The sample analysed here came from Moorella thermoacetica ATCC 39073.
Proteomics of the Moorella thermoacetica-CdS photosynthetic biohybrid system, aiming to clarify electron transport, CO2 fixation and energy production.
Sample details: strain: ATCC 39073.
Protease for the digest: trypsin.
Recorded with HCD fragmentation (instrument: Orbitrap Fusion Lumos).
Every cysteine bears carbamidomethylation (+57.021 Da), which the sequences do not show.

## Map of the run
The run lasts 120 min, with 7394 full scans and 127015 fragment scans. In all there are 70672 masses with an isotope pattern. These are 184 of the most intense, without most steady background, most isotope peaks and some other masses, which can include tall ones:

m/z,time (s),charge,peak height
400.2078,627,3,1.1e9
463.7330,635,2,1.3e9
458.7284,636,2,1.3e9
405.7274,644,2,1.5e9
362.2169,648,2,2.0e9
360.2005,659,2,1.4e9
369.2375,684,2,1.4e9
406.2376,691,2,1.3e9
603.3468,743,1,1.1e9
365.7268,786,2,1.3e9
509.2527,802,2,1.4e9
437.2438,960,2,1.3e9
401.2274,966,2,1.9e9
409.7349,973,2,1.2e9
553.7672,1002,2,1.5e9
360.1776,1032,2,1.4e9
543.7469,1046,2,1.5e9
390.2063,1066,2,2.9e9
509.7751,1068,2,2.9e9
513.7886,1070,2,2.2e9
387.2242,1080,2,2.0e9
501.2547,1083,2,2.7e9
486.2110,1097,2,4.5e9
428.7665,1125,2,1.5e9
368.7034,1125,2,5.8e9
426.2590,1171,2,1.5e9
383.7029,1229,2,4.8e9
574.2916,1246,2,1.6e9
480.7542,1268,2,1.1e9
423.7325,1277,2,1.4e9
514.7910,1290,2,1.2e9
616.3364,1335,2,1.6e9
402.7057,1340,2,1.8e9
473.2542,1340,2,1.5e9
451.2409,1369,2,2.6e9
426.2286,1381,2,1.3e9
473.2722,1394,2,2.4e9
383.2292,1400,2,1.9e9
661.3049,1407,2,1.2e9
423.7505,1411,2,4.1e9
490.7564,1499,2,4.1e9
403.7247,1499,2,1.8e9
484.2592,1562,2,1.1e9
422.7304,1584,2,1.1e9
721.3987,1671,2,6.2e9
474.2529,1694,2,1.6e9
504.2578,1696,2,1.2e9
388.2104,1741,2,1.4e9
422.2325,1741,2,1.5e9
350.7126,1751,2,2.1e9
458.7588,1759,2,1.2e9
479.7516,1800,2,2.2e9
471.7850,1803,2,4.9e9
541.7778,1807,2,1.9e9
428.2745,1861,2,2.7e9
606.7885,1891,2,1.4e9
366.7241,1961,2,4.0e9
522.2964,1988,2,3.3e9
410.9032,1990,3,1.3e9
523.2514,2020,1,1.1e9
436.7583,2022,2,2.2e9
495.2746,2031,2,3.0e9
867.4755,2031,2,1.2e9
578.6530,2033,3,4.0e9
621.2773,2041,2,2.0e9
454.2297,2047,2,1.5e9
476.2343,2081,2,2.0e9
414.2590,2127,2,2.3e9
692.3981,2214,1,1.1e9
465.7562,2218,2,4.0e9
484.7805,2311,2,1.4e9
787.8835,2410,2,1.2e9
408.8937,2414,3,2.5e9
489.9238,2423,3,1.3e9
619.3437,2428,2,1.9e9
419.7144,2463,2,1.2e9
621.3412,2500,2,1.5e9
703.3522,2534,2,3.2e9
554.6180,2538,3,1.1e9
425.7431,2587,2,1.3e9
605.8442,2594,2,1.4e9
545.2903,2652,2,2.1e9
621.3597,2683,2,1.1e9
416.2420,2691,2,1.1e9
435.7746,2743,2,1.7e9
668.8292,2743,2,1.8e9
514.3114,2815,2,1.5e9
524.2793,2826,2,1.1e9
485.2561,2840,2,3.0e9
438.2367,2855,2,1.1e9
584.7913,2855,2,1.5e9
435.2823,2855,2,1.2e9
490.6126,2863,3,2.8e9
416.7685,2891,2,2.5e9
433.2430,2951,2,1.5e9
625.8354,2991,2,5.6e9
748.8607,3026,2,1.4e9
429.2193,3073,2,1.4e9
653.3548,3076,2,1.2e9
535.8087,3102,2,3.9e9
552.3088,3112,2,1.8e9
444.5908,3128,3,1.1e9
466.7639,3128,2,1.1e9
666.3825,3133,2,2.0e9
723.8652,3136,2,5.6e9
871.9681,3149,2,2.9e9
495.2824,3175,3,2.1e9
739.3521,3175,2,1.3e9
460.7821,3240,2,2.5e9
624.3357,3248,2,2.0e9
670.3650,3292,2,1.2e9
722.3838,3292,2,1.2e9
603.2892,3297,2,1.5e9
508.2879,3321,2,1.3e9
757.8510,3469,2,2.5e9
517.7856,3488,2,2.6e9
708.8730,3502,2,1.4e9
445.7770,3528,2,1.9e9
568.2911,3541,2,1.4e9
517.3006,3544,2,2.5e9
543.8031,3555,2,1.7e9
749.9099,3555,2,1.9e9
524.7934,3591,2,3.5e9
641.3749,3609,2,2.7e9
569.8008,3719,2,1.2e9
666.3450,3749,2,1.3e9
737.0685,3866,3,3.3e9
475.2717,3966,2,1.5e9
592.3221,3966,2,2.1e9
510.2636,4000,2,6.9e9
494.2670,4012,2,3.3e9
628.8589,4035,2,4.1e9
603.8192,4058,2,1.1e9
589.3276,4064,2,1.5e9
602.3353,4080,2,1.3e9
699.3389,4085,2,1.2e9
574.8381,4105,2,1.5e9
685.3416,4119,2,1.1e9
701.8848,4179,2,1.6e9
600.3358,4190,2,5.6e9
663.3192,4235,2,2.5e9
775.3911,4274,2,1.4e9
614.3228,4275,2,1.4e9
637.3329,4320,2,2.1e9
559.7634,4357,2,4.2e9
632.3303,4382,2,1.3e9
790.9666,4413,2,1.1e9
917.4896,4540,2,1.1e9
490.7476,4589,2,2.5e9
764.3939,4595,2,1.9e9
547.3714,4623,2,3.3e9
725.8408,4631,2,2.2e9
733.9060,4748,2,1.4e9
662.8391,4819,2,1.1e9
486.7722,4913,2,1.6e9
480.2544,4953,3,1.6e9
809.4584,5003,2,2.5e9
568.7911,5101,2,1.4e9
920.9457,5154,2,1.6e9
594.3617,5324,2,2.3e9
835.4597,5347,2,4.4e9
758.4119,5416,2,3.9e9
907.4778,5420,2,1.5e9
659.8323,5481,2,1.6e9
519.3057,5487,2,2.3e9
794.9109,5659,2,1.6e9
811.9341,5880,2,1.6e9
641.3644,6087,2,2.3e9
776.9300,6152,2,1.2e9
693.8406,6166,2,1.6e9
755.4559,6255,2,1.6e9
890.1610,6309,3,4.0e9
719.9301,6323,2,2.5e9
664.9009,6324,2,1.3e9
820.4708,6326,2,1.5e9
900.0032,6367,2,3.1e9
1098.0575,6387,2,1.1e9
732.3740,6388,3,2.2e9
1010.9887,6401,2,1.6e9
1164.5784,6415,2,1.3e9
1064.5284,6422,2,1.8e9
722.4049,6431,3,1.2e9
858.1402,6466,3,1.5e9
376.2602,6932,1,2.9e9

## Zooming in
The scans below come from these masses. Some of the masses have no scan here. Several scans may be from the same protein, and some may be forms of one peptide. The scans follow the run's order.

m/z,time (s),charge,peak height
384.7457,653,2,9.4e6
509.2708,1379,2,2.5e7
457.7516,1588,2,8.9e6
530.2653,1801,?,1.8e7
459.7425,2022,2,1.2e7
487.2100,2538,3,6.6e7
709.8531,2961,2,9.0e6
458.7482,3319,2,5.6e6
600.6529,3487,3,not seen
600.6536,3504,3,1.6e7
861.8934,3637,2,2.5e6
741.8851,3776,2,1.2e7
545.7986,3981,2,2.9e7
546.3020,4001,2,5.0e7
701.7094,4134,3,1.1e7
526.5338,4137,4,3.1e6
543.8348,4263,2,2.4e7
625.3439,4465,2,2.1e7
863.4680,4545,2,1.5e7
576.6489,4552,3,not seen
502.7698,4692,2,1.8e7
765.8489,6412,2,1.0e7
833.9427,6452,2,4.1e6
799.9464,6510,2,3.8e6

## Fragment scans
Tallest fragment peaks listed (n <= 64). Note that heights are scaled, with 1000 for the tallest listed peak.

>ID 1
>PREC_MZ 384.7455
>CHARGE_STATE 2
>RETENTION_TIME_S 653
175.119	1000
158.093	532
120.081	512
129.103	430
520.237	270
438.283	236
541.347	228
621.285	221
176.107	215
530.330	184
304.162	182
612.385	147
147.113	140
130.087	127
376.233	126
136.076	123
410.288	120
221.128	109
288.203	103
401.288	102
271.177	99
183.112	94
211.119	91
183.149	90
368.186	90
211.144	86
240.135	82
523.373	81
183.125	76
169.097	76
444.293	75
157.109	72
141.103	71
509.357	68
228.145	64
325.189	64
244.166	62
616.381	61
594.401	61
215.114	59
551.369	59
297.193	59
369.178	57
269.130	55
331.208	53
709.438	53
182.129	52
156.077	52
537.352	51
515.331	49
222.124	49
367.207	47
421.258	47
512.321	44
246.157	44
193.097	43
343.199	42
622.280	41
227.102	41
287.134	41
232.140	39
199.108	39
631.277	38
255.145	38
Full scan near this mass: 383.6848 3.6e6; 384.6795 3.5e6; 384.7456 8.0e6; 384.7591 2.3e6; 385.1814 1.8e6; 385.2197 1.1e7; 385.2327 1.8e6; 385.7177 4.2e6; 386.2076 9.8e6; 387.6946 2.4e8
Match: RAPIVGR
Assignment confidence: 99%
Protein: Alanine racemase (Moth_2167, Q2RGI3)
Fragment annotation: 175.12 -> y1, 158.09 -> y1-NH3, 438.28 -> b4, 541.35 -> y5, 612.39 -> y6, 376.23 -> precursor-NH3^2, 410.29 -> a4, 271.18 -> y5^2, 211.12 -> b2-NH3, 444.29 -> y4, 157.11 -> y1-H2O, 509.36 -> a5, 228.15 -> b2, 215.11 -> y2-NH3, 331.21 -> y3, 537.35 -> b5, 421.26 -> b4-NH3, 232.14 -> y2

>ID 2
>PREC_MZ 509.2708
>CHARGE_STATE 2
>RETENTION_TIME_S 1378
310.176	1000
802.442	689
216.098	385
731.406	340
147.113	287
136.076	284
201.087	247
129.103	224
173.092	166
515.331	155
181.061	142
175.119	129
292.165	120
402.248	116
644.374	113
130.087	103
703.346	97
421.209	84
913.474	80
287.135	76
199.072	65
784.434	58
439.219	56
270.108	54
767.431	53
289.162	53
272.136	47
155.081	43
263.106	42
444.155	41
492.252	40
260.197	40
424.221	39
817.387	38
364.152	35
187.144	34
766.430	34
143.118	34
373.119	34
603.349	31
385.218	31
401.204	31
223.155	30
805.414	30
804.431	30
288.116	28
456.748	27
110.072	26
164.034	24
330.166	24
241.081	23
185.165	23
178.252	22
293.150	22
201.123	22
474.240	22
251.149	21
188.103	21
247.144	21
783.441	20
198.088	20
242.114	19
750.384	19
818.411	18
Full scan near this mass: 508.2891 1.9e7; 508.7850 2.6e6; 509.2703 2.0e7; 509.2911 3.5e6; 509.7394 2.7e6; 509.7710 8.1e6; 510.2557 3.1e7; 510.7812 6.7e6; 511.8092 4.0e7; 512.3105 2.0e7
Match: SQASEIINR
Assignment confidence: 99%
Protein: Vacuolar-type H+-ATPase subunit H (Moth_0937, Q2RJY5)
Fragment annotation: 802.44 -> y7, 216.10 -> b2, 731.41 -> y6, 515.33 -> y4, 175.12 -> y1, 402.25 -> y3, 644.37 -> y5, 913.47 -> y8-NH3, 287.14 -> b3, 199.07 -> b2-NH3, 784.43 -> y7-H2O, 270.11 -> b3-NH3, 289.16 -> y2, 272.14 -> y2-NH3, 385.22 -> y3-NH3, 401.20 -> internal-ASEI, 456.75 -> y8-H2O^2, 330.17 -> internal-SEI, 188.10 -> a2, 198.09 -> b2-H2O

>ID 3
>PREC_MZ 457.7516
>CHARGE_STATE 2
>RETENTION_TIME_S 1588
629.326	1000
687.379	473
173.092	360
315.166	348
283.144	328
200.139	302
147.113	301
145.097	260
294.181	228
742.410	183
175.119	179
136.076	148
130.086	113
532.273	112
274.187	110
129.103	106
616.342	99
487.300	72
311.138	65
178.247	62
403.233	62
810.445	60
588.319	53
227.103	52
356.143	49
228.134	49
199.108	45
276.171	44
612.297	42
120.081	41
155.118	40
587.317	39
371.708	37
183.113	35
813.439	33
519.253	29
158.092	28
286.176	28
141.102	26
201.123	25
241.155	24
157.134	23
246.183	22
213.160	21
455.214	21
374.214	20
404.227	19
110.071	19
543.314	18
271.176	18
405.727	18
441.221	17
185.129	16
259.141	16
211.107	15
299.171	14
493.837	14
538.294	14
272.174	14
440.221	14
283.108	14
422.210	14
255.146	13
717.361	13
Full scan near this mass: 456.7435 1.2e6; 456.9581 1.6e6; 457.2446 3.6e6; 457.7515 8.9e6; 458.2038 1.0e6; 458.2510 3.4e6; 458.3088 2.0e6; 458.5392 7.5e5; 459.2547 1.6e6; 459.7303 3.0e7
Match: TALPEEVR
Assignment confidence: 99%
Protein: Vacuolar-type H+-ATPase subunit H (Moth_0937, Q2RJY5)
Fragment annotation: 629.33 -> y5, 173.09 -> b2, 315.17 -> y5^2, 145.10 -> a2, 742.41 -> y6, 175.12 -> y1, 532.27 -> y4, 274.19 -> y2, 403.23 -> y3, 227.10 -> internal-PE, 356.14 -> internal-PEE, 199.11 -> internal-PE-CO, 612.30 -> y5-NH3, 371.71 -> y6^2, 158.09 -> y1-NH3, 286.18 -> b3, 157.13 -> internal-AL-CO, 455.21 -> internal-PEEV, 185.13 -> internal-AL
Apparently also in the isolation window: NIAELQAR, 2+, precursor 457.76. Ions: 228.13 -> b2, 299.17 -> b3, 374.21 -> y3, 487.30 -> y4, 616.34 -> y5, 687.38 -> y6

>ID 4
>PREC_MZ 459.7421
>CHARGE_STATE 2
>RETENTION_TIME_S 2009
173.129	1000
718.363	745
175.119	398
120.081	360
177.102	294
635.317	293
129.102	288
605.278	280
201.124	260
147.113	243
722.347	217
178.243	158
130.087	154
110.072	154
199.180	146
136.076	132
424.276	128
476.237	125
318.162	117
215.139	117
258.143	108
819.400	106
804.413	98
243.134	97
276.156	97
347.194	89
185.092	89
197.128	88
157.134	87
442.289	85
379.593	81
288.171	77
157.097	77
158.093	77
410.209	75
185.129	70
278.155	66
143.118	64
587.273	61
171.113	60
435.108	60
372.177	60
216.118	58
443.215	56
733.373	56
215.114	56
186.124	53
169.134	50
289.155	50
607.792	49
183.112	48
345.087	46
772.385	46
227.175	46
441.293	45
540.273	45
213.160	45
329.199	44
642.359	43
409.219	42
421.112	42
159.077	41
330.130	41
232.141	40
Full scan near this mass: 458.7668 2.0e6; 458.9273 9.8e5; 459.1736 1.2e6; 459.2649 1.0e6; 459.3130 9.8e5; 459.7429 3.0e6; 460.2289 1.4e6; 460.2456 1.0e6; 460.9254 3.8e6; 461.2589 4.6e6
Match: SLLEEAEK
Assignment confidence: 99%
Protein: Vacuolar-type H+-ATPase subunit H (Moth_0937, Q2RJY5)
Fragment annotation: 173.13 -> a2, 718.36 -> y6, 129.10 -> y1-H2O, 605.28 -> y5, 201.12 -> b2, 147.11 -> y1, 130.09 -> y1-NH3, 476.24 -> y4, 258.14 -> y2-H2O, 276.16 -> y2, 347.19 -> y3, 587.27 -> y5-H2O, 372.18 -> internal-LEE, 443.22 -> internal-LEEA, 183.11 -> b2-H2O, 330.13 -> internal-EEA

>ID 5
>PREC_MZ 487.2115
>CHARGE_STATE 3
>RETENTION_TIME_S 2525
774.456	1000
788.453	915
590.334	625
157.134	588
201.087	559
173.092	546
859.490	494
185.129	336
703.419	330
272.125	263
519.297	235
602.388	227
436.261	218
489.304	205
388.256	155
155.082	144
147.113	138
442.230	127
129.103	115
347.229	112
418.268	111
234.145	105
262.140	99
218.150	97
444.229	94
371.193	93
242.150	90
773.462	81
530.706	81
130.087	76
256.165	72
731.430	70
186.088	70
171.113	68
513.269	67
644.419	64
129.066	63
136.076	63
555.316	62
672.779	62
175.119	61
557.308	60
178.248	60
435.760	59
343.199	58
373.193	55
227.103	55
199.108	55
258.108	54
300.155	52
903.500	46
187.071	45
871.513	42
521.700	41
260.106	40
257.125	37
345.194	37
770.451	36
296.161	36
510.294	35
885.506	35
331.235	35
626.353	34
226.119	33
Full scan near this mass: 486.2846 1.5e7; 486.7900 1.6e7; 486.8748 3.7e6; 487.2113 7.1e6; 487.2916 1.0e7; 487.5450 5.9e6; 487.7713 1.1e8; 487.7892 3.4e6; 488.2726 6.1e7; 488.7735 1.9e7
Match: unassigned
Some peaks fit a peptide that may have been co-isolated: AEALAMGLAK, 2+, precursor 487.77. Ions: 147.11 -> y1, 201.09 -> b2, 218.15 -> y2, 272.13 -> b3, 331.24 -> y3, 388.26 -> y4, 519.30 -> y5, 590.33 -> y6, 703.42 -> y7, 774.46 -> y8, 903.50 -> y9

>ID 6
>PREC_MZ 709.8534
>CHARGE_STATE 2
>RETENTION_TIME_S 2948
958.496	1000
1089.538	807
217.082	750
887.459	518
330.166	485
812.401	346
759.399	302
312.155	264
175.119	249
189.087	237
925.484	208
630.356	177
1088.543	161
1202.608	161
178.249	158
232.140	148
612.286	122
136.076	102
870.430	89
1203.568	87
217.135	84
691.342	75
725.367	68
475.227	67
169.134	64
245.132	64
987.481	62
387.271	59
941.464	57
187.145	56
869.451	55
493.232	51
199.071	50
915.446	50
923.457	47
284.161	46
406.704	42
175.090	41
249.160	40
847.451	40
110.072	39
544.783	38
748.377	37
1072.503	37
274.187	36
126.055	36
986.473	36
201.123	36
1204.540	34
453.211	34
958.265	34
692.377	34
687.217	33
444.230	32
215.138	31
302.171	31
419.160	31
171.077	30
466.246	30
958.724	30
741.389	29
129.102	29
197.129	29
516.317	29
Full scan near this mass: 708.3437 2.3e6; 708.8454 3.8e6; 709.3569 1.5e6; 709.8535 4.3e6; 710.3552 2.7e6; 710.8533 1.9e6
Match: SEIMAQENELVR
Assignment confidence: 99%
Protein: Vacuolar-type H+-ATPase subunit H (Moth_0937, Q2RJY5)
Fragment annotation: 958.50 -> y8, 1089.54 -> y9, 217.08 -> b2, 887.46 -> y7, 330.17 -> b3, 759.40 -> y6, 312.16 -> b3-H2O, 175.12 -> y1, 189.09 -> a2, 630.36 -> y5, 870.43 -> y7-NH3, 217.14 -> internal-IM-CO, 245.13 -> internal-IM, 387.27 -> y3, 941.46 -> y8-NH3, 869.45 -> y7-H2O, 199.07 -> b2-H2O, 1072.50 -> y9-NH3, 274.19 -> y2, 444.23 -> y7^2, 302.17 -> a3, 741.39 -> y6-H2O, 516.32 -> y4
Apparently also in the isolation window: DTLYISLHQDGR, 2+, precursor 709.36. Ions: 232.14 -> y2, 475.23 -> y4, 493.23 -> b4, 612.29 -> y5, 725.37 -> y6, 812.40 -> y7, 925.48 -> y8, 1088.54 -> y9

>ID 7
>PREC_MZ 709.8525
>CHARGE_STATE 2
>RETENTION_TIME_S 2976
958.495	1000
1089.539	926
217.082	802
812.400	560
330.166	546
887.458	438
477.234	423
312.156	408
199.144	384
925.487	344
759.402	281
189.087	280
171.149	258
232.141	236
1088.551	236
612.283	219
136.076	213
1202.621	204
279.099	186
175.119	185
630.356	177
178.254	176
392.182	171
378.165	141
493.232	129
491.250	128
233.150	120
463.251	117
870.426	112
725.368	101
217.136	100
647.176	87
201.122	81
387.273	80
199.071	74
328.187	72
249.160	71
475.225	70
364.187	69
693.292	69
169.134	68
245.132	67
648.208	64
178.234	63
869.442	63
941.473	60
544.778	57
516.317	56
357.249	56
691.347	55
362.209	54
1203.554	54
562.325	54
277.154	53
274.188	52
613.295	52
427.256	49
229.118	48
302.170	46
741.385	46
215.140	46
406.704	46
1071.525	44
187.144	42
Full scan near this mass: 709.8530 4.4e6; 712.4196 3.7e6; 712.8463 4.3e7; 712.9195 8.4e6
Same precursor as scan 6 and at about the same time. Recurring here: that scan's y2, y3, y4, y5, y6, y7, y8 and y9.
Match: SEIMAQENELVR
Assignment confidence: 99%
Protein: Vacuolar-type H+-ATPase subunit H (Moth_0937, Q2RJY5)
Fragment annotation: 958.50 -> y8, 1089.54 -> y9, 217.08 -> b2, 330.17 -> b3, 887.46 -> y7, 312.16 -> b3-H2O, 759.40 -> y6, 189.09 -> a2, 1202.62 -> y10, 175.12 -> y1, 630.36 -> y5, 870.43 -> y7-NH3, 217.14 -> internal-IM-CO, 387.27 -> y3, 199.07 -> b2-H2O, 245.13 -> internal-IM, 869.44 -> y7-H2O, 941.47 -> y8-NH3, 516.32 -> y4, 274.19 -> y2, 302.17 -> a3, 741.39 -> y6-H2O, 1071.53 -> y9-H2O
Apparently also in the isolation window: DTLYISLHQDGR, 2+, precursor 709.36. Ions: 232.14 -> y2, 475.23 -> y4, 493.23 -> b4, 612.28 -> y5, 725.37 -> y6, 812.40 -> y7, 925.49 -> y8, 1088.55 -> y9

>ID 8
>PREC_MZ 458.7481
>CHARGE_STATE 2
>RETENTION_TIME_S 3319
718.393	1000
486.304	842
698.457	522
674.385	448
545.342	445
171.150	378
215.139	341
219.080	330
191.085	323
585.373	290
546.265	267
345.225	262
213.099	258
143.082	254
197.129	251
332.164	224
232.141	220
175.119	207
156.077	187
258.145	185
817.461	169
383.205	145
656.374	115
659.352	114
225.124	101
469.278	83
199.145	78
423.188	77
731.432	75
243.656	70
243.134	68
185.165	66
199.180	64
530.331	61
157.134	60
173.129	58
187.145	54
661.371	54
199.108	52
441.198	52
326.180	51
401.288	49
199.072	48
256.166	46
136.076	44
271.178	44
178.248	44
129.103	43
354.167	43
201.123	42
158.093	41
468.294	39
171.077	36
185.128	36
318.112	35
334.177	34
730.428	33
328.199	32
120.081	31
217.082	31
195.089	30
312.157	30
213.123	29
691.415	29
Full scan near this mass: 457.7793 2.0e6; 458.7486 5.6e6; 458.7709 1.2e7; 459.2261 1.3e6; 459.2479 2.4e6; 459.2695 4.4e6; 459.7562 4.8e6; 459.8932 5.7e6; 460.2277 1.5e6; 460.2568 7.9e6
Match: MDAIPLTR
Assignment confidence: 25%
Alternatives: other 75%
Protein: Nitrogenase molybdenum-iron protein beta chain (nifK1, A0A1J5P010, Neomoorella thermoacetica), if the peptide is right
Fragment annotation: 486.30 -> y4, 219.08 -> a2, 175.12 -> y1, 469.28 -> y4-NH3, 243.66 -> y4^2, 158.09 -> y1-NH3, 468.29 -> y4-H2O, 318.11 -> b3

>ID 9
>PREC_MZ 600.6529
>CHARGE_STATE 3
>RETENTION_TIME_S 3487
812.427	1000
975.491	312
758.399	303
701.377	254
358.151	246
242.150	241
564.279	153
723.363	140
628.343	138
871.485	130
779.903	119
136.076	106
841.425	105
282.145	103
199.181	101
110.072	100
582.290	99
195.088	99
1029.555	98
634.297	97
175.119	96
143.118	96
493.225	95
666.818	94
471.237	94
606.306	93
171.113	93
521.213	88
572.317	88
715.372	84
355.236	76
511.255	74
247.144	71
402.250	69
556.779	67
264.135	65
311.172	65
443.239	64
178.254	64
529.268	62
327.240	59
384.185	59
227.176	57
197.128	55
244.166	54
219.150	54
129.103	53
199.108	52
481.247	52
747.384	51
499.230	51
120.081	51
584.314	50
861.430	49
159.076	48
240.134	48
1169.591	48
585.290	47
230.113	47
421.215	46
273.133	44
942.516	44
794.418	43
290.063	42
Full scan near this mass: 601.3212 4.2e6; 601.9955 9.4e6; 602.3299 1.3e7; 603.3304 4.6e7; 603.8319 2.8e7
Match: AGIILYGHYPSPEVQR
Assignment confidence: 99%
Protein: Alanine racemase (Moth_2167, Q2RGI3)
Fragment annotation: 812.43 -> y7, 975.49 -> y8, 358.15 -> internal-YGH, 242.15 -> b3, 723.36 -> y12^2, 628.34 -> y5, 779.90 -> y13^2, 136.08 -> immonium Y, 282.15 -> internal-PSP, 199.18 -> internal-II-CO, 110.07 -> immonium H, 195.09 -> internal-GH, 175.12 -> y1, 143.12 -> internal-GI-CO, 666.82 -> y11^2, 471.24 -> internal-LYGH, 171.11 -> internal-GI, 521.21 -> internal-YGHY, 715.37 -> y6, 355.24 -> b4, 402.25 -> y3, 556.78 -> y9^2, 264.14 -> internal-PSP-H2O, 327.24 -> a4, 227.18 -> internal-II, 585.29 -> y10^2, 794.42 -> y7-H2O

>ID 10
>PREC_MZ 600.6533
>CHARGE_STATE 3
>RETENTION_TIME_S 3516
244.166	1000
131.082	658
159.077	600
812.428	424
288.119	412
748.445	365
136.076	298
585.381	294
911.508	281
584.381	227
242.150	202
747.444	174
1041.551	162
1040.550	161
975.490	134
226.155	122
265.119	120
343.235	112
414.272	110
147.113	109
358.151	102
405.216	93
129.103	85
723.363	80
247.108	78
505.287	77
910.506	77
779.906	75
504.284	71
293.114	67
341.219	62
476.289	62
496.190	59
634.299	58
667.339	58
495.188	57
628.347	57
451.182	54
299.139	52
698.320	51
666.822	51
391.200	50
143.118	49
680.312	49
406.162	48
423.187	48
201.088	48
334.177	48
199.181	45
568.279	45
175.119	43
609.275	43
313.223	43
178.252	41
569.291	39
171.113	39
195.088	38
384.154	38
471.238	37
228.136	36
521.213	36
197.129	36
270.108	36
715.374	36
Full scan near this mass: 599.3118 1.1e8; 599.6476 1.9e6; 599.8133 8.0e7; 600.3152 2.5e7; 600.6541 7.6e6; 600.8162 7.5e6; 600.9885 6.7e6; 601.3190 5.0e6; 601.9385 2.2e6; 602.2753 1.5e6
The same precursor as scan 9 and at about the same time. Recurring here: that scan's y1, y5, y6, y7, y8, y11^2, y12^2 and y13^2.
Match: AGIILYGHYPSPEVQR
Assignment confidence: 99%
Protein: Alanine racemase (Moth_2167, Q2RGI3)
Fragment annotation: 812.43 -> y7, 136.08 -> immonium Y, 242.15 -> b3, 975.49 -> y8, 723.36 -> y12^2, 779.91 -> y13^2, 628.35 -> y5, 666.82 -> y11^2, 175.12 -> y1, 715.37 -> y6
Apparently also in the isolation window: SAEYYGIAVPK, 2+, precursor 599.31. Ions: 147.11 -> y1, 159.08 -> b2, 244.17 -> y2, 288.12 -> b3, 343.24 -> y3, 414.27 -> y4, 451.18 -> b4, 584.38 -> y6, 747.44 -> y7, 910.51 -> y8

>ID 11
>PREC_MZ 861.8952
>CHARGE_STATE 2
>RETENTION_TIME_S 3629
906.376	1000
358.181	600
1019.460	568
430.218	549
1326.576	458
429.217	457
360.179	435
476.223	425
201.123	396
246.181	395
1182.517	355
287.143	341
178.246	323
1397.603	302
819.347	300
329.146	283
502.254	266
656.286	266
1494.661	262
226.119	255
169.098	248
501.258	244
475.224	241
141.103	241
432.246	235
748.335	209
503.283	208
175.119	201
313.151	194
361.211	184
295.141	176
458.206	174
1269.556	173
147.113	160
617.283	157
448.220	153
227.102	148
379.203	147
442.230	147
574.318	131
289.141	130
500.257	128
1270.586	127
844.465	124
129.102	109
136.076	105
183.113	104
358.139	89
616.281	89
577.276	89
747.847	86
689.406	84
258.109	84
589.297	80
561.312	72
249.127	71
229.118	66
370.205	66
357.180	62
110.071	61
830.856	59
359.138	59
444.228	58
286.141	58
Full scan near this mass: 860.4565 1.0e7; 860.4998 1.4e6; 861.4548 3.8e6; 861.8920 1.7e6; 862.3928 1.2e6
Match: EVPAGSYISYGCTYR
Assignment confidence: 99%
Protein: Alanine racemase (Moth_2167, Q2RGI3)
Fragment annotation: 906.38 -> y7, 1019.46 -> y8, 1326.58 -> y11, 201.12 -> a2, 1182.52 -> y9, 1397.60 -> y12, 819.35 -> y6, 656.29 -> y5, 1494.66 -> y13, 226.12 -> internal-PAG, 175.12 -> y1, 313.15 -> internal-PAGS, 1269.56 -> y10, 379.20 -> b4-H2O, 136.08 -> immonium Y, 747.85 -> y13^2, 589.30 -> internal-PAGSYI, 229.12 -> b2

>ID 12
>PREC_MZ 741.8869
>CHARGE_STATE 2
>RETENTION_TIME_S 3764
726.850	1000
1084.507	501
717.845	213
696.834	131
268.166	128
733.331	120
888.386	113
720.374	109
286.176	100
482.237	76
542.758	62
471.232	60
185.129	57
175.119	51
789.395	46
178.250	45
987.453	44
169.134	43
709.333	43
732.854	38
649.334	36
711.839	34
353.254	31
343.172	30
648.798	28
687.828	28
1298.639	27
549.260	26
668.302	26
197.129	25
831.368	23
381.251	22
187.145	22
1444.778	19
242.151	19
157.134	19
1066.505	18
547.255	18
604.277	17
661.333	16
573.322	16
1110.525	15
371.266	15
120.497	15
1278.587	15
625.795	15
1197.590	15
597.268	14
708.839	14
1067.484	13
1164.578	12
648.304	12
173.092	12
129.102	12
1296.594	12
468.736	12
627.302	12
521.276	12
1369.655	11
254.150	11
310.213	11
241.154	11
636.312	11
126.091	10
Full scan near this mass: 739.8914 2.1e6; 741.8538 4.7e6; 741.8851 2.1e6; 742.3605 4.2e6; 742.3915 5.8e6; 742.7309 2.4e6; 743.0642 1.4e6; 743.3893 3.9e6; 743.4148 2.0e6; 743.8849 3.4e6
Match: IATLPVGYADGYSR
Assignment confidence: 99%
Protein: Alanine racemase (Moth_2167, Q2RGI3)
Fragment annotation: 1084.51 -> y10, 268.17 -> b3-H2O, 888.39 -> y8, 286.18 -> b3, 482.24 -> y4, 542.76 -> y10^2, 185.13 -> b2, 175.12 -> y1, 987.45 -> y9, 1298.64 -> y12, 668.30 -> y6, 831.37 -> y7, 381.25 -> b4-H2O, 157.13 -> a2, 1066.51 -> y10-H2O, 1197.59 -> y11, 597.27 -> y5, 1067.48 -> y10-NH3, 254.15 -> internal-PVG, 310.21 -> internal-LPV

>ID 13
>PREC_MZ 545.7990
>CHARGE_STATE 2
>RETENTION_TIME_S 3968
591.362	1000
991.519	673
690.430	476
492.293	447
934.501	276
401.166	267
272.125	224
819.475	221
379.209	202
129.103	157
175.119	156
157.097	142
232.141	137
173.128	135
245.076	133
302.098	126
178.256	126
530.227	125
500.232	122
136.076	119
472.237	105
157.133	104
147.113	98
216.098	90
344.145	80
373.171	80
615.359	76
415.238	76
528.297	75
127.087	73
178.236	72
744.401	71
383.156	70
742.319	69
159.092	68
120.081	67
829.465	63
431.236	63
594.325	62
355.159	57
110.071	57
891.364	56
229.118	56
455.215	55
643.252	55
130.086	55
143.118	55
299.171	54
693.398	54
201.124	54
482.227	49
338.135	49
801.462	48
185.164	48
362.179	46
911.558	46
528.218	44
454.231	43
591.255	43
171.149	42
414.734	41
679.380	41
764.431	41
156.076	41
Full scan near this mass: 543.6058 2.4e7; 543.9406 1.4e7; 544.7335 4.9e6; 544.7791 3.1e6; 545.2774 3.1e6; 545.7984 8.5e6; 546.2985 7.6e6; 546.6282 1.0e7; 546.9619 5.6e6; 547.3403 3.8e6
Match: VGDEVVLFGR
Assignment confidence: 99%
Protein: Alanine racemase (Moth_2167, Q2RGI3)
Fragment annotation: 591.36 -> y5, 991.52 -> y9, 690.43 -> y6, 492.29 -> y4, 934.50 -> y8, 401.17 -> b4, 272.13 -> b3, 819.48 -> y7, 379.21 -> y3, 129.10 -> a2, 175.12 -> y1, 157.10 -> b2, 232.14 -> y2, 245.08 -> internal-DE, 302.10 -> internal-GDE, 500.23 -> b5, 344.15 -> internal-DEV, 373.17 -> a4, 383.16 -> b4-H2O, 120.08 -> immonium F, 229.12 -> internal-EV, 201.12 -> internal-EV-CO, 482.23 -> b5-H2O, 801.46 -> y7-H2O, 362.18 -> y3-NH3
Apparently also in the isolation window: HLTLEVAEEAIQQR, 3+, precursor 546.29. Ions: 431.24 -> y3, 594.33 -> b5, 615.36 -> y5, 693.40 -> b6, 744.40 -> y6, 764.43 -> b7

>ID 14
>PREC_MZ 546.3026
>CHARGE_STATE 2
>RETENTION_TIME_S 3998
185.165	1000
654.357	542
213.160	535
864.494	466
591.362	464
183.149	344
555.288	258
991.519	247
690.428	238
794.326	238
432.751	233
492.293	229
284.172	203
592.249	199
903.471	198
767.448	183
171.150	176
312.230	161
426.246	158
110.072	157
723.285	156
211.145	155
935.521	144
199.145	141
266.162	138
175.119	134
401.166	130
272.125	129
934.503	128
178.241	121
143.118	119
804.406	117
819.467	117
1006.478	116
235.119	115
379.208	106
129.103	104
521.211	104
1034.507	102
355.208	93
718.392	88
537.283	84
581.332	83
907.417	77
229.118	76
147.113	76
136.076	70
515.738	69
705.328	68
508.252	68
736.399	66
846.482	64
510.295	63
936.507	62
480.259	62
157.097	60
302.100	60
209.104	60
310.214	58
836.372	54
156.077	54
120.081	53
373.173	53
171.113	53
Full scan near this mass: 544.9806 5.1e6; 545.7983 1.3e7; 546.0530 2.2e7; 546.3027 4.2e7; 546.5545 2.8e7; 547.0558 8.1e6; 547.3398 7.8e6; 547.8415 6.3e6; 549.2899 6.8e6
Match: VGDEVVLFGR as its M+1 isotope
Assignment confidence: 99%
Protein: Alanine racemase (Moth_2167, Q2RGI3)
Fragment annotation: 591.36 -> y5, 991.52 -> y9, 690.43 -> y6, 492.29 -> y4, 312.23 -> internal-VVL, 175.12 -> y1, 401.17 -> b4, 272.13 -> b3, 934.50 -> y8, 819.47 -> y7, 379.21 -> y3, 129.10 -> a2, 537.28 -> precursor-NH3^2, 157.10 -> b2, 302.10 -> internal-GDE, 120.08 -> immonium F, 373.17 -> a4

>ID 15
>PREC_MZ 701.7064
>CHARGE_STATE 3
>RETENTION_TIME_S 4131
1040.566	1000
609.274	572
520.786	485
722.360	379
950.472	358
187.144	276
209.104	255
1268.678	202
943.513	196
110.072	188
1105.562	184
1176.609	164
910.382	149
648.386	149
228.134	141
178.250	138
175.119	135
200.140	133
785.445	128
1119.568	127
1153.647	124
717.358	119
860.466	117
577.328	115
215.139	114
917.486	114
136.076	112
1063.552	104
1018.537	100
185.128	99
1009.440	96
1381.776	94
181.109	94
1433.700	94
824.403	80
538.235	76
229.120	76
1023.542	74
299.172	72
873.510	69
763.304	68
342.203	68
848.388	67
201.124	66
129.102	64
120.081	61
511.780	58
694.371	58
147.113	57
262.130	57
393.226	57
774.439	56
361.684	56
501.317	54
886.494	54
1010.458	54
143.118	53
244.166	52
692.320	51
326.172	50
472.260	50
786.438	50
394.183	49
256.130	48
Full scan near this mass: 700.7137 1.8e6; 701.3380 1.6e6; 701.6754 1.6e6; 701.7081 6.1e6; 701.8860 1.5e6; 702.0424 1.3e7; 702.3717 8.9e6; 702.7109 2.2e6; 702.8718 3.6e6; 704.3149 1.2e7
Match: HAANSGAIIDLPGTHFNLVR
Assignment confidence: 99%
Protein: Alanine racemase (Moth_2167, Q2RGI3)
Fragment annotation: 1040.57 -> y9, 609.27 -> b7, 520.79 -> y9^2, 722.36 -> b8, 950.47 -> b10, 209.10 -> b2, 1268.68 -> y11, 943.51 -> y8, 110.07 -> immonium H, 648.39 -> y5, 175.12 -> y1, 785.45 -> y6, 1153.65 -> y10, 577.33 -> y10^2, 1063.55 -> b11, 185.13 -> internal-AI, 181.11 -> a2, 538.24 -> b6, 229.12 -> internal-ID, 1023.54 -> y9-NH3, 342.20 -> internal-IID, 201.12 -> internal-ID-CO, 120.08 -> immonium F, 511.78 -> y9-H2O^2, 262.13 -> b3-H2O, 393.23 -> y6^2, 774.44 -> y14-H2O^2, 361.68 -> b8^2, 501.32 -> y4, 886.49 -> y7, 326.17 -> internal-DLP, 472.26 -> y8^2, 394.18 -> b4, 256.13 -> internal-PGT
Apparently also in the isolation window: NLASTGPFGLAEAR, 2+, precursor 702.37. Ions: 228.13 -> b2, 299.17 -> b3, 860.47 -> y8, 917.49 -> y9, 1018.54 -> y10, 1105.56 -> y11, 1176.61 -> y12

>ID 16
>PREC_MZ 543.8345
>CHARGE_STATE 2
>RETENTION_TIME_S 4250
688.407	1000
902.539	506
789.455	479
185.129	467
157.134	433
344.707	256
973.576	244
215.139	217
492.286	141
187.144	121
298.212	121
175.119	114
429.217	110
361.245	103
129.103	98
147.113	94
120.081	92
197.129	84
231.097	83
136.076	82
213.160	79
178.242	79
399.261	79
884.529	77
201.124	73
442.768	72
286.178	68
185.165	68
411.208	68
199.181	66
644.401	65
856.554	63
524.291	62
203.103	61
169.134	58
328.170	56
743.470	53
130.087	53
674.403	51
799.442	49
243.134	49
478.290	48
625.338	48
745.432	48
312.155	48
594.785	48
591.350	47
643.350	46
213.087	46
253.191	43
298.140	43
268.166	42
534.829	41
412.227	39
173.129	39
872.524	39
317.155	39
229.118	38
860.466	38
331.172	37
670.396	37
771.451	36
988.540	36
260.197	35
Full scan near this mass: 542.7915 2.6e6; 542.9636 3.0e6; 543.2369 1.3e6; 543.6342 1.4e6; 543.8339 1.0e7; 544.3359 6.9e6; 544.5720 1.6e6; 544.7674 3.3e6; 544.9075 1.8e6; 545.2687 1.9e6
Match: LALTPVMTLK
Assignment confidence: 99%
Protein: Alanine racemase (Moth_2167, Q2RGI3)
Fragment annotation: 688.41 -> y6, 902.54 -> y8, 789.46 -> y7, 185.13 -> b2, 157.13 -> a2, 344.71 -> y6^2, 973.58 -> y9, 215.14 -> internal-LT, 492.29 -> y4, 187.14 -> internal-LT-CO, 298.21 -> b3, 429.22 -> internal-TPVM, 361.25 -> y3, 129.10 -> y1-H2O, 147.11 -> y1, 197.13 -> internal-PV, 399.26 -> b4, 884.53 -> y8-H2O, 442.77 -> y8-H2O^2, 286.18 -> internal-ALT, 169.13 -> internal-PV-CO, 328.17 -> internal-PVM, 130.09 -> y1-NH3, 478.29 -> y9-H2O^2, 591.35 -> y5, 268.17 -> internal-ALT-H2O, 534.83 -> precursor-H2O^2, 670.40 -> y6-H2O, 771.45 -> y7-H2O, 260.20 -> y2

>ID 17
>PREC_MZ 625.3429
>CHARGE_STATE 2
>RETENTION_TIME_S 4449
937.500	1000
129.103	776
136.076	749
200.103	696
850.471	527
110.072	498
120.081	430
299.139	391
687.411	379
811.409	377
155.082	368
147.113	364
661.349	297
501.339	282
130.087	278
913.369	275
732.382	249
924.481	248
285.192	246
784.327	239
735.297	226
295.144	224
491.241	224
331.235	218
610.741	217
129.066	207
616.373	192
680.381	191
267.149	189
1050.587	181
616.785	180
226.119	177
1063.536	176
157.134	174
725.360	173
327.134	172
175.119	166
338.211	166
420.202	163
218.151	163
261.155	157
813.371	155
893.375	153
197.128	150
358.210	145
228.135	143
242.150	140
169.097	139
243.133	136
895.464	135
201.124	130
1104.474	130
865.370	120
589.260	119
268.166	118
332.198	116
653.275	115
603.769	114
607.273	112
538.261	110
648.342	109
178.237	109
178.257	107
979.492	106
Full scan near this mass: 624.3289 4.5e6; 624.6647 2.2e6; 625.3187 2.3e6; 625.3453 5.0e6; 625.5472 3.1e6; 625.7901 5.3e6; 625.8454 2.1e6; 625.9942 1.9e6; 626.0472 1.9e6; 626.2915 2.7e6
Match: AGALSYADGLLAK
Assignment confidence: 99%
Protein: Vacuolar-type H+-ATPase subunit H (Moth_0937, Q2RJY5)
Fragment annotation: 937.50 -> y9, 129.10 -> y1-H2O, 136.08 -> immonium Y, 200.10 -> b3, 850.47 -> y8, 687.41 -> y7, 147.11 -> y1, 501.34 -> y5, 130.09 -> y1-NH3, 331.24 -> y3, 129.07 -> b2, 616.37 -> y6, 1050.59 -> y10, 218.15 -> y2, 242.15 -> internal-GAL, 201.12 -> y2-NH3

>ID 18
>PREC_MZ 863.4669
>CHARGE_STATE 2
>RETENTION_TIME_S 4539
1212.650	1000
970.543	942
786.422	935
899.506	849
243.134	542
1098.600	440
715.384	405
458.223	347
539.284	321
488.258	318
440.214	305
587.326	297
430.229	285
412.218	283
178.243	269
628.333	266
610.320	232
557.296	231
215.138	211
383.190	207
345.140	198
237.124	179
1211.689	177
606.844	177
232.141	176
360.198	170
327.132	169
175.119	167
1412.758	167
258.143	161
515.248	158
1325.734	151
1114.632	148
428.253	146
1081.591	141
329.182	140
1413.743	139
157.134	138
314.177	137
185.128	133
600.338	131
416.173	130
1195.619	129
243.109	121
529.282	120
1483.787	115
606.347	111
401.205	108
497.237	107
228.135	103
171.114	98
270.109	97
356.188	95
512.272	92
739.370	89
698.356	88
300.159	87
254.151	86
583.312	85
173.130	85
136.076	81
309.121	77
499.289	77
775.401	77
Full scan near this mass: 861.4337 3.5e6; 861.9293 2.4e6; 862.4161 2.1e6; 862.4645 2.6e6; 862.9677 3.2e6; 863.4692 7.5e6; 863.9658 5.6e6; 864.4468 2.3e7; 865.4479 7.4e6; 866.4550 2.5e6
Match: LEASLNQALAQVQQGR
Assignment confidence: 99%
Protein: Vacuolar-type H+-ATPase subunit H (Moth_0937, Q2RJY5)
Fragment annotation: 1212.65 -> y11, 970.54 -> y9, 786.42 -> y7, 899.51 -> y8, 243.13 -> b2, 1098.60 -> y10, 715.38 -> y6, 488.26 -> y4, 587.33 -> y5, 628.33 -> b6, 610.32 -> b6-H2O, 215.14 -> a2, 383.19 -> b4-H2O, 232.14 -> y2, 360.20 -> y3, 175.12 -> y1, 1412.76 -> y13, 1325.73 -> y12, 157.13 -> internal-AL-CO, 185.13 -> internal-AL, 600.34 -> a6, 1195.62 -> y11-NH3, 243.11 -> internal-NQ, 1483.79 -> y14, 401.21 -> b4, 228.14 -> internal-LN, 739.37 -> b7-NH3, 698.36 -> y6-NH3

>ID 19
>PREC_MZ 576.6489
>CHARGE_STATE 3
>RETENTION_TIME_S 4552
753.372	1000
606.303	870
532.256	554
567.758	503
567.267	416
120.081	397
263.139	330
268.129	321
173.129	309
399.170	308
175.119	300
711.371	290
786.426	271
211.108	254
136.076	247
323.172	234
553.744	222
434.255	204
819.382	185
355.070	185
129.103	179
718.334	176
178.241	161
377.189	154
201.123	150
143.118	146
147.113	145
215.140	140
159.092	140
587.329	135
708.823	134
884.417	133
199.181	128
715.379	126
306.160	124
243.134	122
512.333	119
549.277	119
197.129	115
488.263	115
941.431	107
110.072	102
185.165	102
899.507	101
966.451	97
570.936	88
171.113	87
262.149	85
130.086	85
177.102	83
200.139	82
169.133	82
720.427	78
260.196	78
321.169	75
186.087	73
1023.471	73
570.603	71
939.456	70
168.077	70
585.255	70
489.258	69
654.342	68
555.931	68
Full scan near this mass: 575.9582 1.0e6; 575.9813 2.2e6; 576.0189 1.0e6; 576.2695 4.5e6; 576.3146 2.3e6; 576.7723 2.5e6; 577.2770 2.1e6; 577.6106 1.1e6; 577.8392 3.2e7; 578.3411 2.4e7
Match: LEASLNQALAQVQQGR as its M+2 isotope
Assignment confidence: 90%
Protein: Vacuolar-type H+-ATPase subunit H (Moth_0937, Q2RJY5)
Fragment annotation: 175.12 -> y1, 786.43 -> y7, 215.14 -> a2, 587.33 -> y5, 715.38 -> y6, 243.13 -> b2, 488.26 -> y4, 899.51 -> y8

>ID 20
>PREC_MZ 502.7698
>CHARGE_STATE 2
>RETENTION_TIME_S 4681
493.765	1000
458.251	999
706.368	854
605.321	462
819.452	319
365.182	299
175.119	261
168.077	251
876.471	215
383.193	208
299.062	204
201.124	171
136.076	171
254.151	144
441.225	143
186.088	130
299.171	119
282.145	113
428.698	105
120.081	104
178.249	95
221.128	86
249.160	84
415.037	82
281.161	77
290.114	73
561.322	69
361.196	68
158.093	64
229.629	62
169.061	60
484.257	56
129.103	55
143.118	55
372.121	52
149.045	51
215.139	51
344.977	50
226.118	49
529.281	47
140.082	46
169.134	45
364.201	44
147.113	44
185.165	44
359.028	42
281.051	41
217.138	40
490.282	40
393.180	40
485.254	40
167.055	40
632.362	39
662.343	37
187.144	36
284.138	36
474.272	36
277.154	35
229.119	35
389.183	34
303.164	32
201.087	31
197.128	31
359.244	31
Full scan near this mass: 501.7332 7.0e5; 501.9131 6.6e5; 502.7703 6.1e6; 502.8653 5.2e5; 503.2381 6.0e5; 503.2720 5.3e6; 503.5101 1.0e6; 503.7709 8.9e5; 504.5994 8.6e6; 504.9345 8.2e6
Match: QGITFPWR
Assignment confidence: 99%
Protein: Alanine racemase (Moth_2167, Q2RGI3)
Fragment annotation: 493.77 -> precursor-H2O^2, 458.25 -> y3, 706.37 -> y5, 605.32 -> y4, 819.45 -> y6, 175.12 -> y1, 168.08 -> b2-H2O, 876.47 -> y7, 383.19 -> b4-NH3, 441.23 -> y3-NH3, 186.09 -> b2, 299.17 -> b3, 282.15 -> b3-NH3, 120.08 -> immonium F, 281.16 -> b3-H2O, 361.20 -> y2, 158.09 -> a2, 169.06 -> b2-NH3, 215.14 -> internal-IT, 529.28 -> b5-H2O, 187.14 -> internal-IT-CO, 284.14 -> internal-PW, 303.16 -> y4^2, 197.13 -> internal-IT-H2O

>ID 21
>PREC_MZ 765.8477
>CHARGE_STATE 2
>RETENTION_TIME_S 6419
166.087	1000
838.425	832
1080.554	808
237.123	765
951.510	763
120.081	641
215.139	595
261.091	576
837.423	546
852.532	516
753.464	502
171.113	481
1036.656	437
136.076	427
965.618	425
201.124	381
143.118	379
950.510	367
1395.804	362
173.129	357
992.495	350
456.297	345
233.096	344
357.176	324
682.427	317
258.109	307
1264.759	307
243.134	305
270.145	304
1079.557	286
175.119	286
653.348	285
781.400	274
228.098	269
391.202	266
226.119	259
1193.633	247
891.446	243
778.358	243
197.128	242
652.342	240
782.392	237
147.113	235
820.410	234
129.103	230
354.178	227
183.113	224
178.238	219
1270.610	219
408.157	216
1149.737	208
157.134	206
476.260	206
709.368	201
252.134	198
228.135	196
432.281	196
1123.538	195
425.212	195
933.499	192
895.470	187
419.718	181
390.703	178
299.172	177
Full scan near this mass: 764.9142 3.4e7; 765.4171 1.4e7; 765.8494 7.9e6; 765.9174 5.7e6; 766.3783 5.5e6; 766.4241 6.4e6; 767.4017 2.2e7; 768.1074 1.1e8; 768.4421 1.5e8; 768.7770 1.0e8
Match: MEFMTLIEEMEK
Assignment confidence: 90%
Protein: Vacuolar-type H+-ATPase subunit H (Moth_0937, Q2RJY5)
Fragment annotation: 120.08 -> immonium F, 261.09 -> b2, 992.50 -> y8, 233.10 -> a2, 891.45 -> y7, 778.36 -> y6, 147.11 -> y1, 129.10 -> y1-H2O, 1270.61 -> y10, 408.16 -> b3, 1123.54 -> y9

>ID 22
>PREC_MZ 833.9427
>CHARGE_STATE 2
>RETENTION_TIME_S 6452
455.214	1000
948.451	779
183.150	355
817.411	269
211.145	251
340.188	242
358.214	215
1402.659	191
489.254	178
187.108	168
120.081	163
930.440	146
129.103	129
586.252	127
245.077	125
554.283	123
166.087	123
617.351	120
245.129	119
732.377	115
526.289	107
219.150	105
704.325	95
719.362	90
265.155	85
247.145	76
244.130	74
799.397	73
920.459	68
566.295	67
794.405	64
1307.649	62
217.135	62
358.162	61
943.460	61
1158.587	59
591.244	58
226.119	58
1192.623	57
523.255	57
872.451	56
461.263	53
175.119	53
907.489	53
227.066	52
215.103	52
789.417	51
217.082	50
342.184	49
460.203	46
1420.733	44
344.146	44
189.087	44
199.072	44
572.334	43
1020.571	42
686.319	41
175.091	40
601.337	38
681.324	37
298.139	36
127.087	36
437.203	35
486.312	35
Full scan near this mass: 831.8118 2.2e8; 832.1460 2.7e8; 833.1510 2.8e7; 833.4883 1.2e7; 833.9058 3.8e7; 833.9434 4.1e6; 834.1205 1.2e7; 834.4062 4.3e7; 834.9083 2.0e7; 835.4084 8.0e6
Match: VFLDGDLLLDYLDR
Assignment confidence: 90%
Protein: Vacuolar-type H+-ATPase subunit H (Moth_0937, Q2RJY5)
Fragment annotation: 120.08 -> immonium F, 219.15 -> a2, 247.15 -> b2, 566.30 -> y4, 794.41 -> y6, 1307.65 -> y11, 1192.62 -> y10, 175.12 -> y1, 907.49 -> y7, 1420.73 -> y12, 1020.57 -> y8, 681.32 -> y5

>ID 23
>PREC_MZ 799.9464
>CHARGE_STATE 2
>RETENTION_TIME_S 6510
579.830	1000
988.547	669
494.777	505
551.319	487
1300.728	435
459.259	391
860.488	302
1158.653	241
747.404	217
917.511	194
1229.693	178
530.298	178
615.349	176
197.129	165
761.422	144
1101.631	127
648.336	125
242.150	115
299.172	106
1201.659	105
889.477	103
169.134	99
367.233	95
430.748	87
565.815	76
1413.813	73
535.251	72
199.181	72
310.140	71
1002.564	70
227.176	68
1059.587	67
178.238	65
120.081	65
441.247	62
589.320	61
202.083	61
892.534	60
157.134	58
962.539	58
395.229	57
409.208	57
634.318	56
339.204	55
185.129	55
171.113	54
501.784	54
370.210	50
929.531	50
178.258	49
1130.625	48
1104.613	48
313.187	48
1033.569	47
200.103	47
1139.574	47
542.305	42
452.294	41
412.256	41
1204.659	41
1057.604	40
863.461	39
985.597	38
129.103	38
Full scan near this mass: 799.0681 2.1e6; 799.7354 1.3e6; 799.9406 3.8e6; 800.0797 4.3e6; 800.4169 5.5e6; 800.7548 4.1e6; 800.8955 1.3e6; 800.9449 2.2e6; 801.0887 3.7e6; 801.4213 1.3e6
Match: [Gln->pyro-Glu]-QLGLFQQVIAELEK
Assignment confidence: 90%
Protein: Alanine racemase (Moth_2167, Q2RGI3)
Fragment annotation: 1300.73 -> y11-NH3, 197.13 -> a2, 367.23 -> a4, 120.08 -> immonium F, 589.32 -> y5, 395.23 -> b4, 929.53 -> y8, 1204.66 -> y10, 129.10 -> y1-H2O

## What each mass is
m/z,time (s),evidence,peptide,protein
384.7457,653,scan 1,RAPIVGR,Alanine racemase (Q2RGI3)
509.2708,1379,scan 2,SQASEIINR,Vacuolar-type H+-ATPase subunit H (Q2RJY5)
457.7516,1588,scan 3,TALPEEVR,Vacuolar-type H+-ATPase subunit H (Q2RJY5)
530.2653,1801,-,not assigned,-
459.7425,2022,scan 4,SLLEEAEK,Vacuolar-type H+-ATPase subunit H (Q2RJY5)
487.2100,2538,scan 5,not assigned,-
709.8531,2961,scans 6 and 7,SEIMAQENELVR,Vacuolar-type H+-ATPase subunit H (Q2RJY5)
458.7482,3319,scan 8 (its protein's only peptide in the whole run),MDAIPLTR (only a guess),"nifK1, if the peptide is right (rests on one peptide)"
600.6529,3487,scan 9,AGIILYGHYPSPEVQR,Alanine racemase (Q2RGI3)
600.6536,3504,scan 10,AGIILYGHYPSPEVQR,Alanine racemase (Q2RGI3)
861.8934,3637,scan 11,EVPAGSYISYGCTYR,Alanine racemase (Q2RGI3)
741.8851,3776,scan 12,IATLPVGYADGYSR,Alanine racemase (Q2RGI3)
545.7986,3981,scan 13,VGDEVVLFGR,Alanine racemase (Q2RGI3)
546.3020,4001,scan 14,VGDEVVLFGR as its M+1 isotope,Alanine racemase (Q2RGI3)
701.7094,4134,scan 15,HAANSGAIIDLPGTHFNLVR,Alanine racemase (Q2RGI3)
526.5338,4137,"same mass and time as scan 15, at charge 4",HAANSGAIIDLPGTHFNLVR,Alanine racemase (Q2RGI3)
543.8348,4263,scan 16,LALTPVMTLK,Alanine racemase (Q2RGI3)
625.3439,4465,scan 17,AGALSYADGLLAK,Vacuolar-type H+-ATPase subunit H (Q2RJY5)
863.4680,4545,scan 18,LEASLNQALAQVQQGR,Vacuolar-type H+-ATPase subunit H (Q2RJY5)
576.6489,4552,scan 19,LEASLNQALAQVQQGR as its M+2 isotope,Vacuolar-type H+-ATPase subunit H (Q2RJY5)
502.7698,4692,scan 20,QGITFPWR,Alanine racemase (Q2RGI3)
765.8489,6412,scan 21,MEFMTLIEEMEK,Vacuolar-type H+-ATPase subunit H (Q2RJY5)
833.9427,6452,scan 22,VFLDGDLLLDYLDR,Vacuolar-type H+-ATPase subunit H (Q2RJY5)
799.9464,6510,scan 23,[Gln->pyro-Glu]-QLGLFQQVIAELEK,Alanine racemase (Q2RGI3)

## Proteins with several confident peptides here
- Scans 1, 9, 10, 11, 12, 13, 14, 15, 16, 20 and 23: 9 peptides of Alanine racemase (Moth_2167, Q2RGI3). These scans cover residues 178-235, 238-247, 255-269, 276-289, 303-309 and 327-336 of its 373 residues.
- Scans 2, 3, 4, 6, 7, 17, 18, 19, 21 and 22: 8 peptides of Vacuolar-type H+-ATPase subunit H (Moth_0937, Q2RJY5). These scans cover residues 1-12, 26-39, 42-49, 71-78, 80-91, 95-103 and 113-141 of its 170 residues.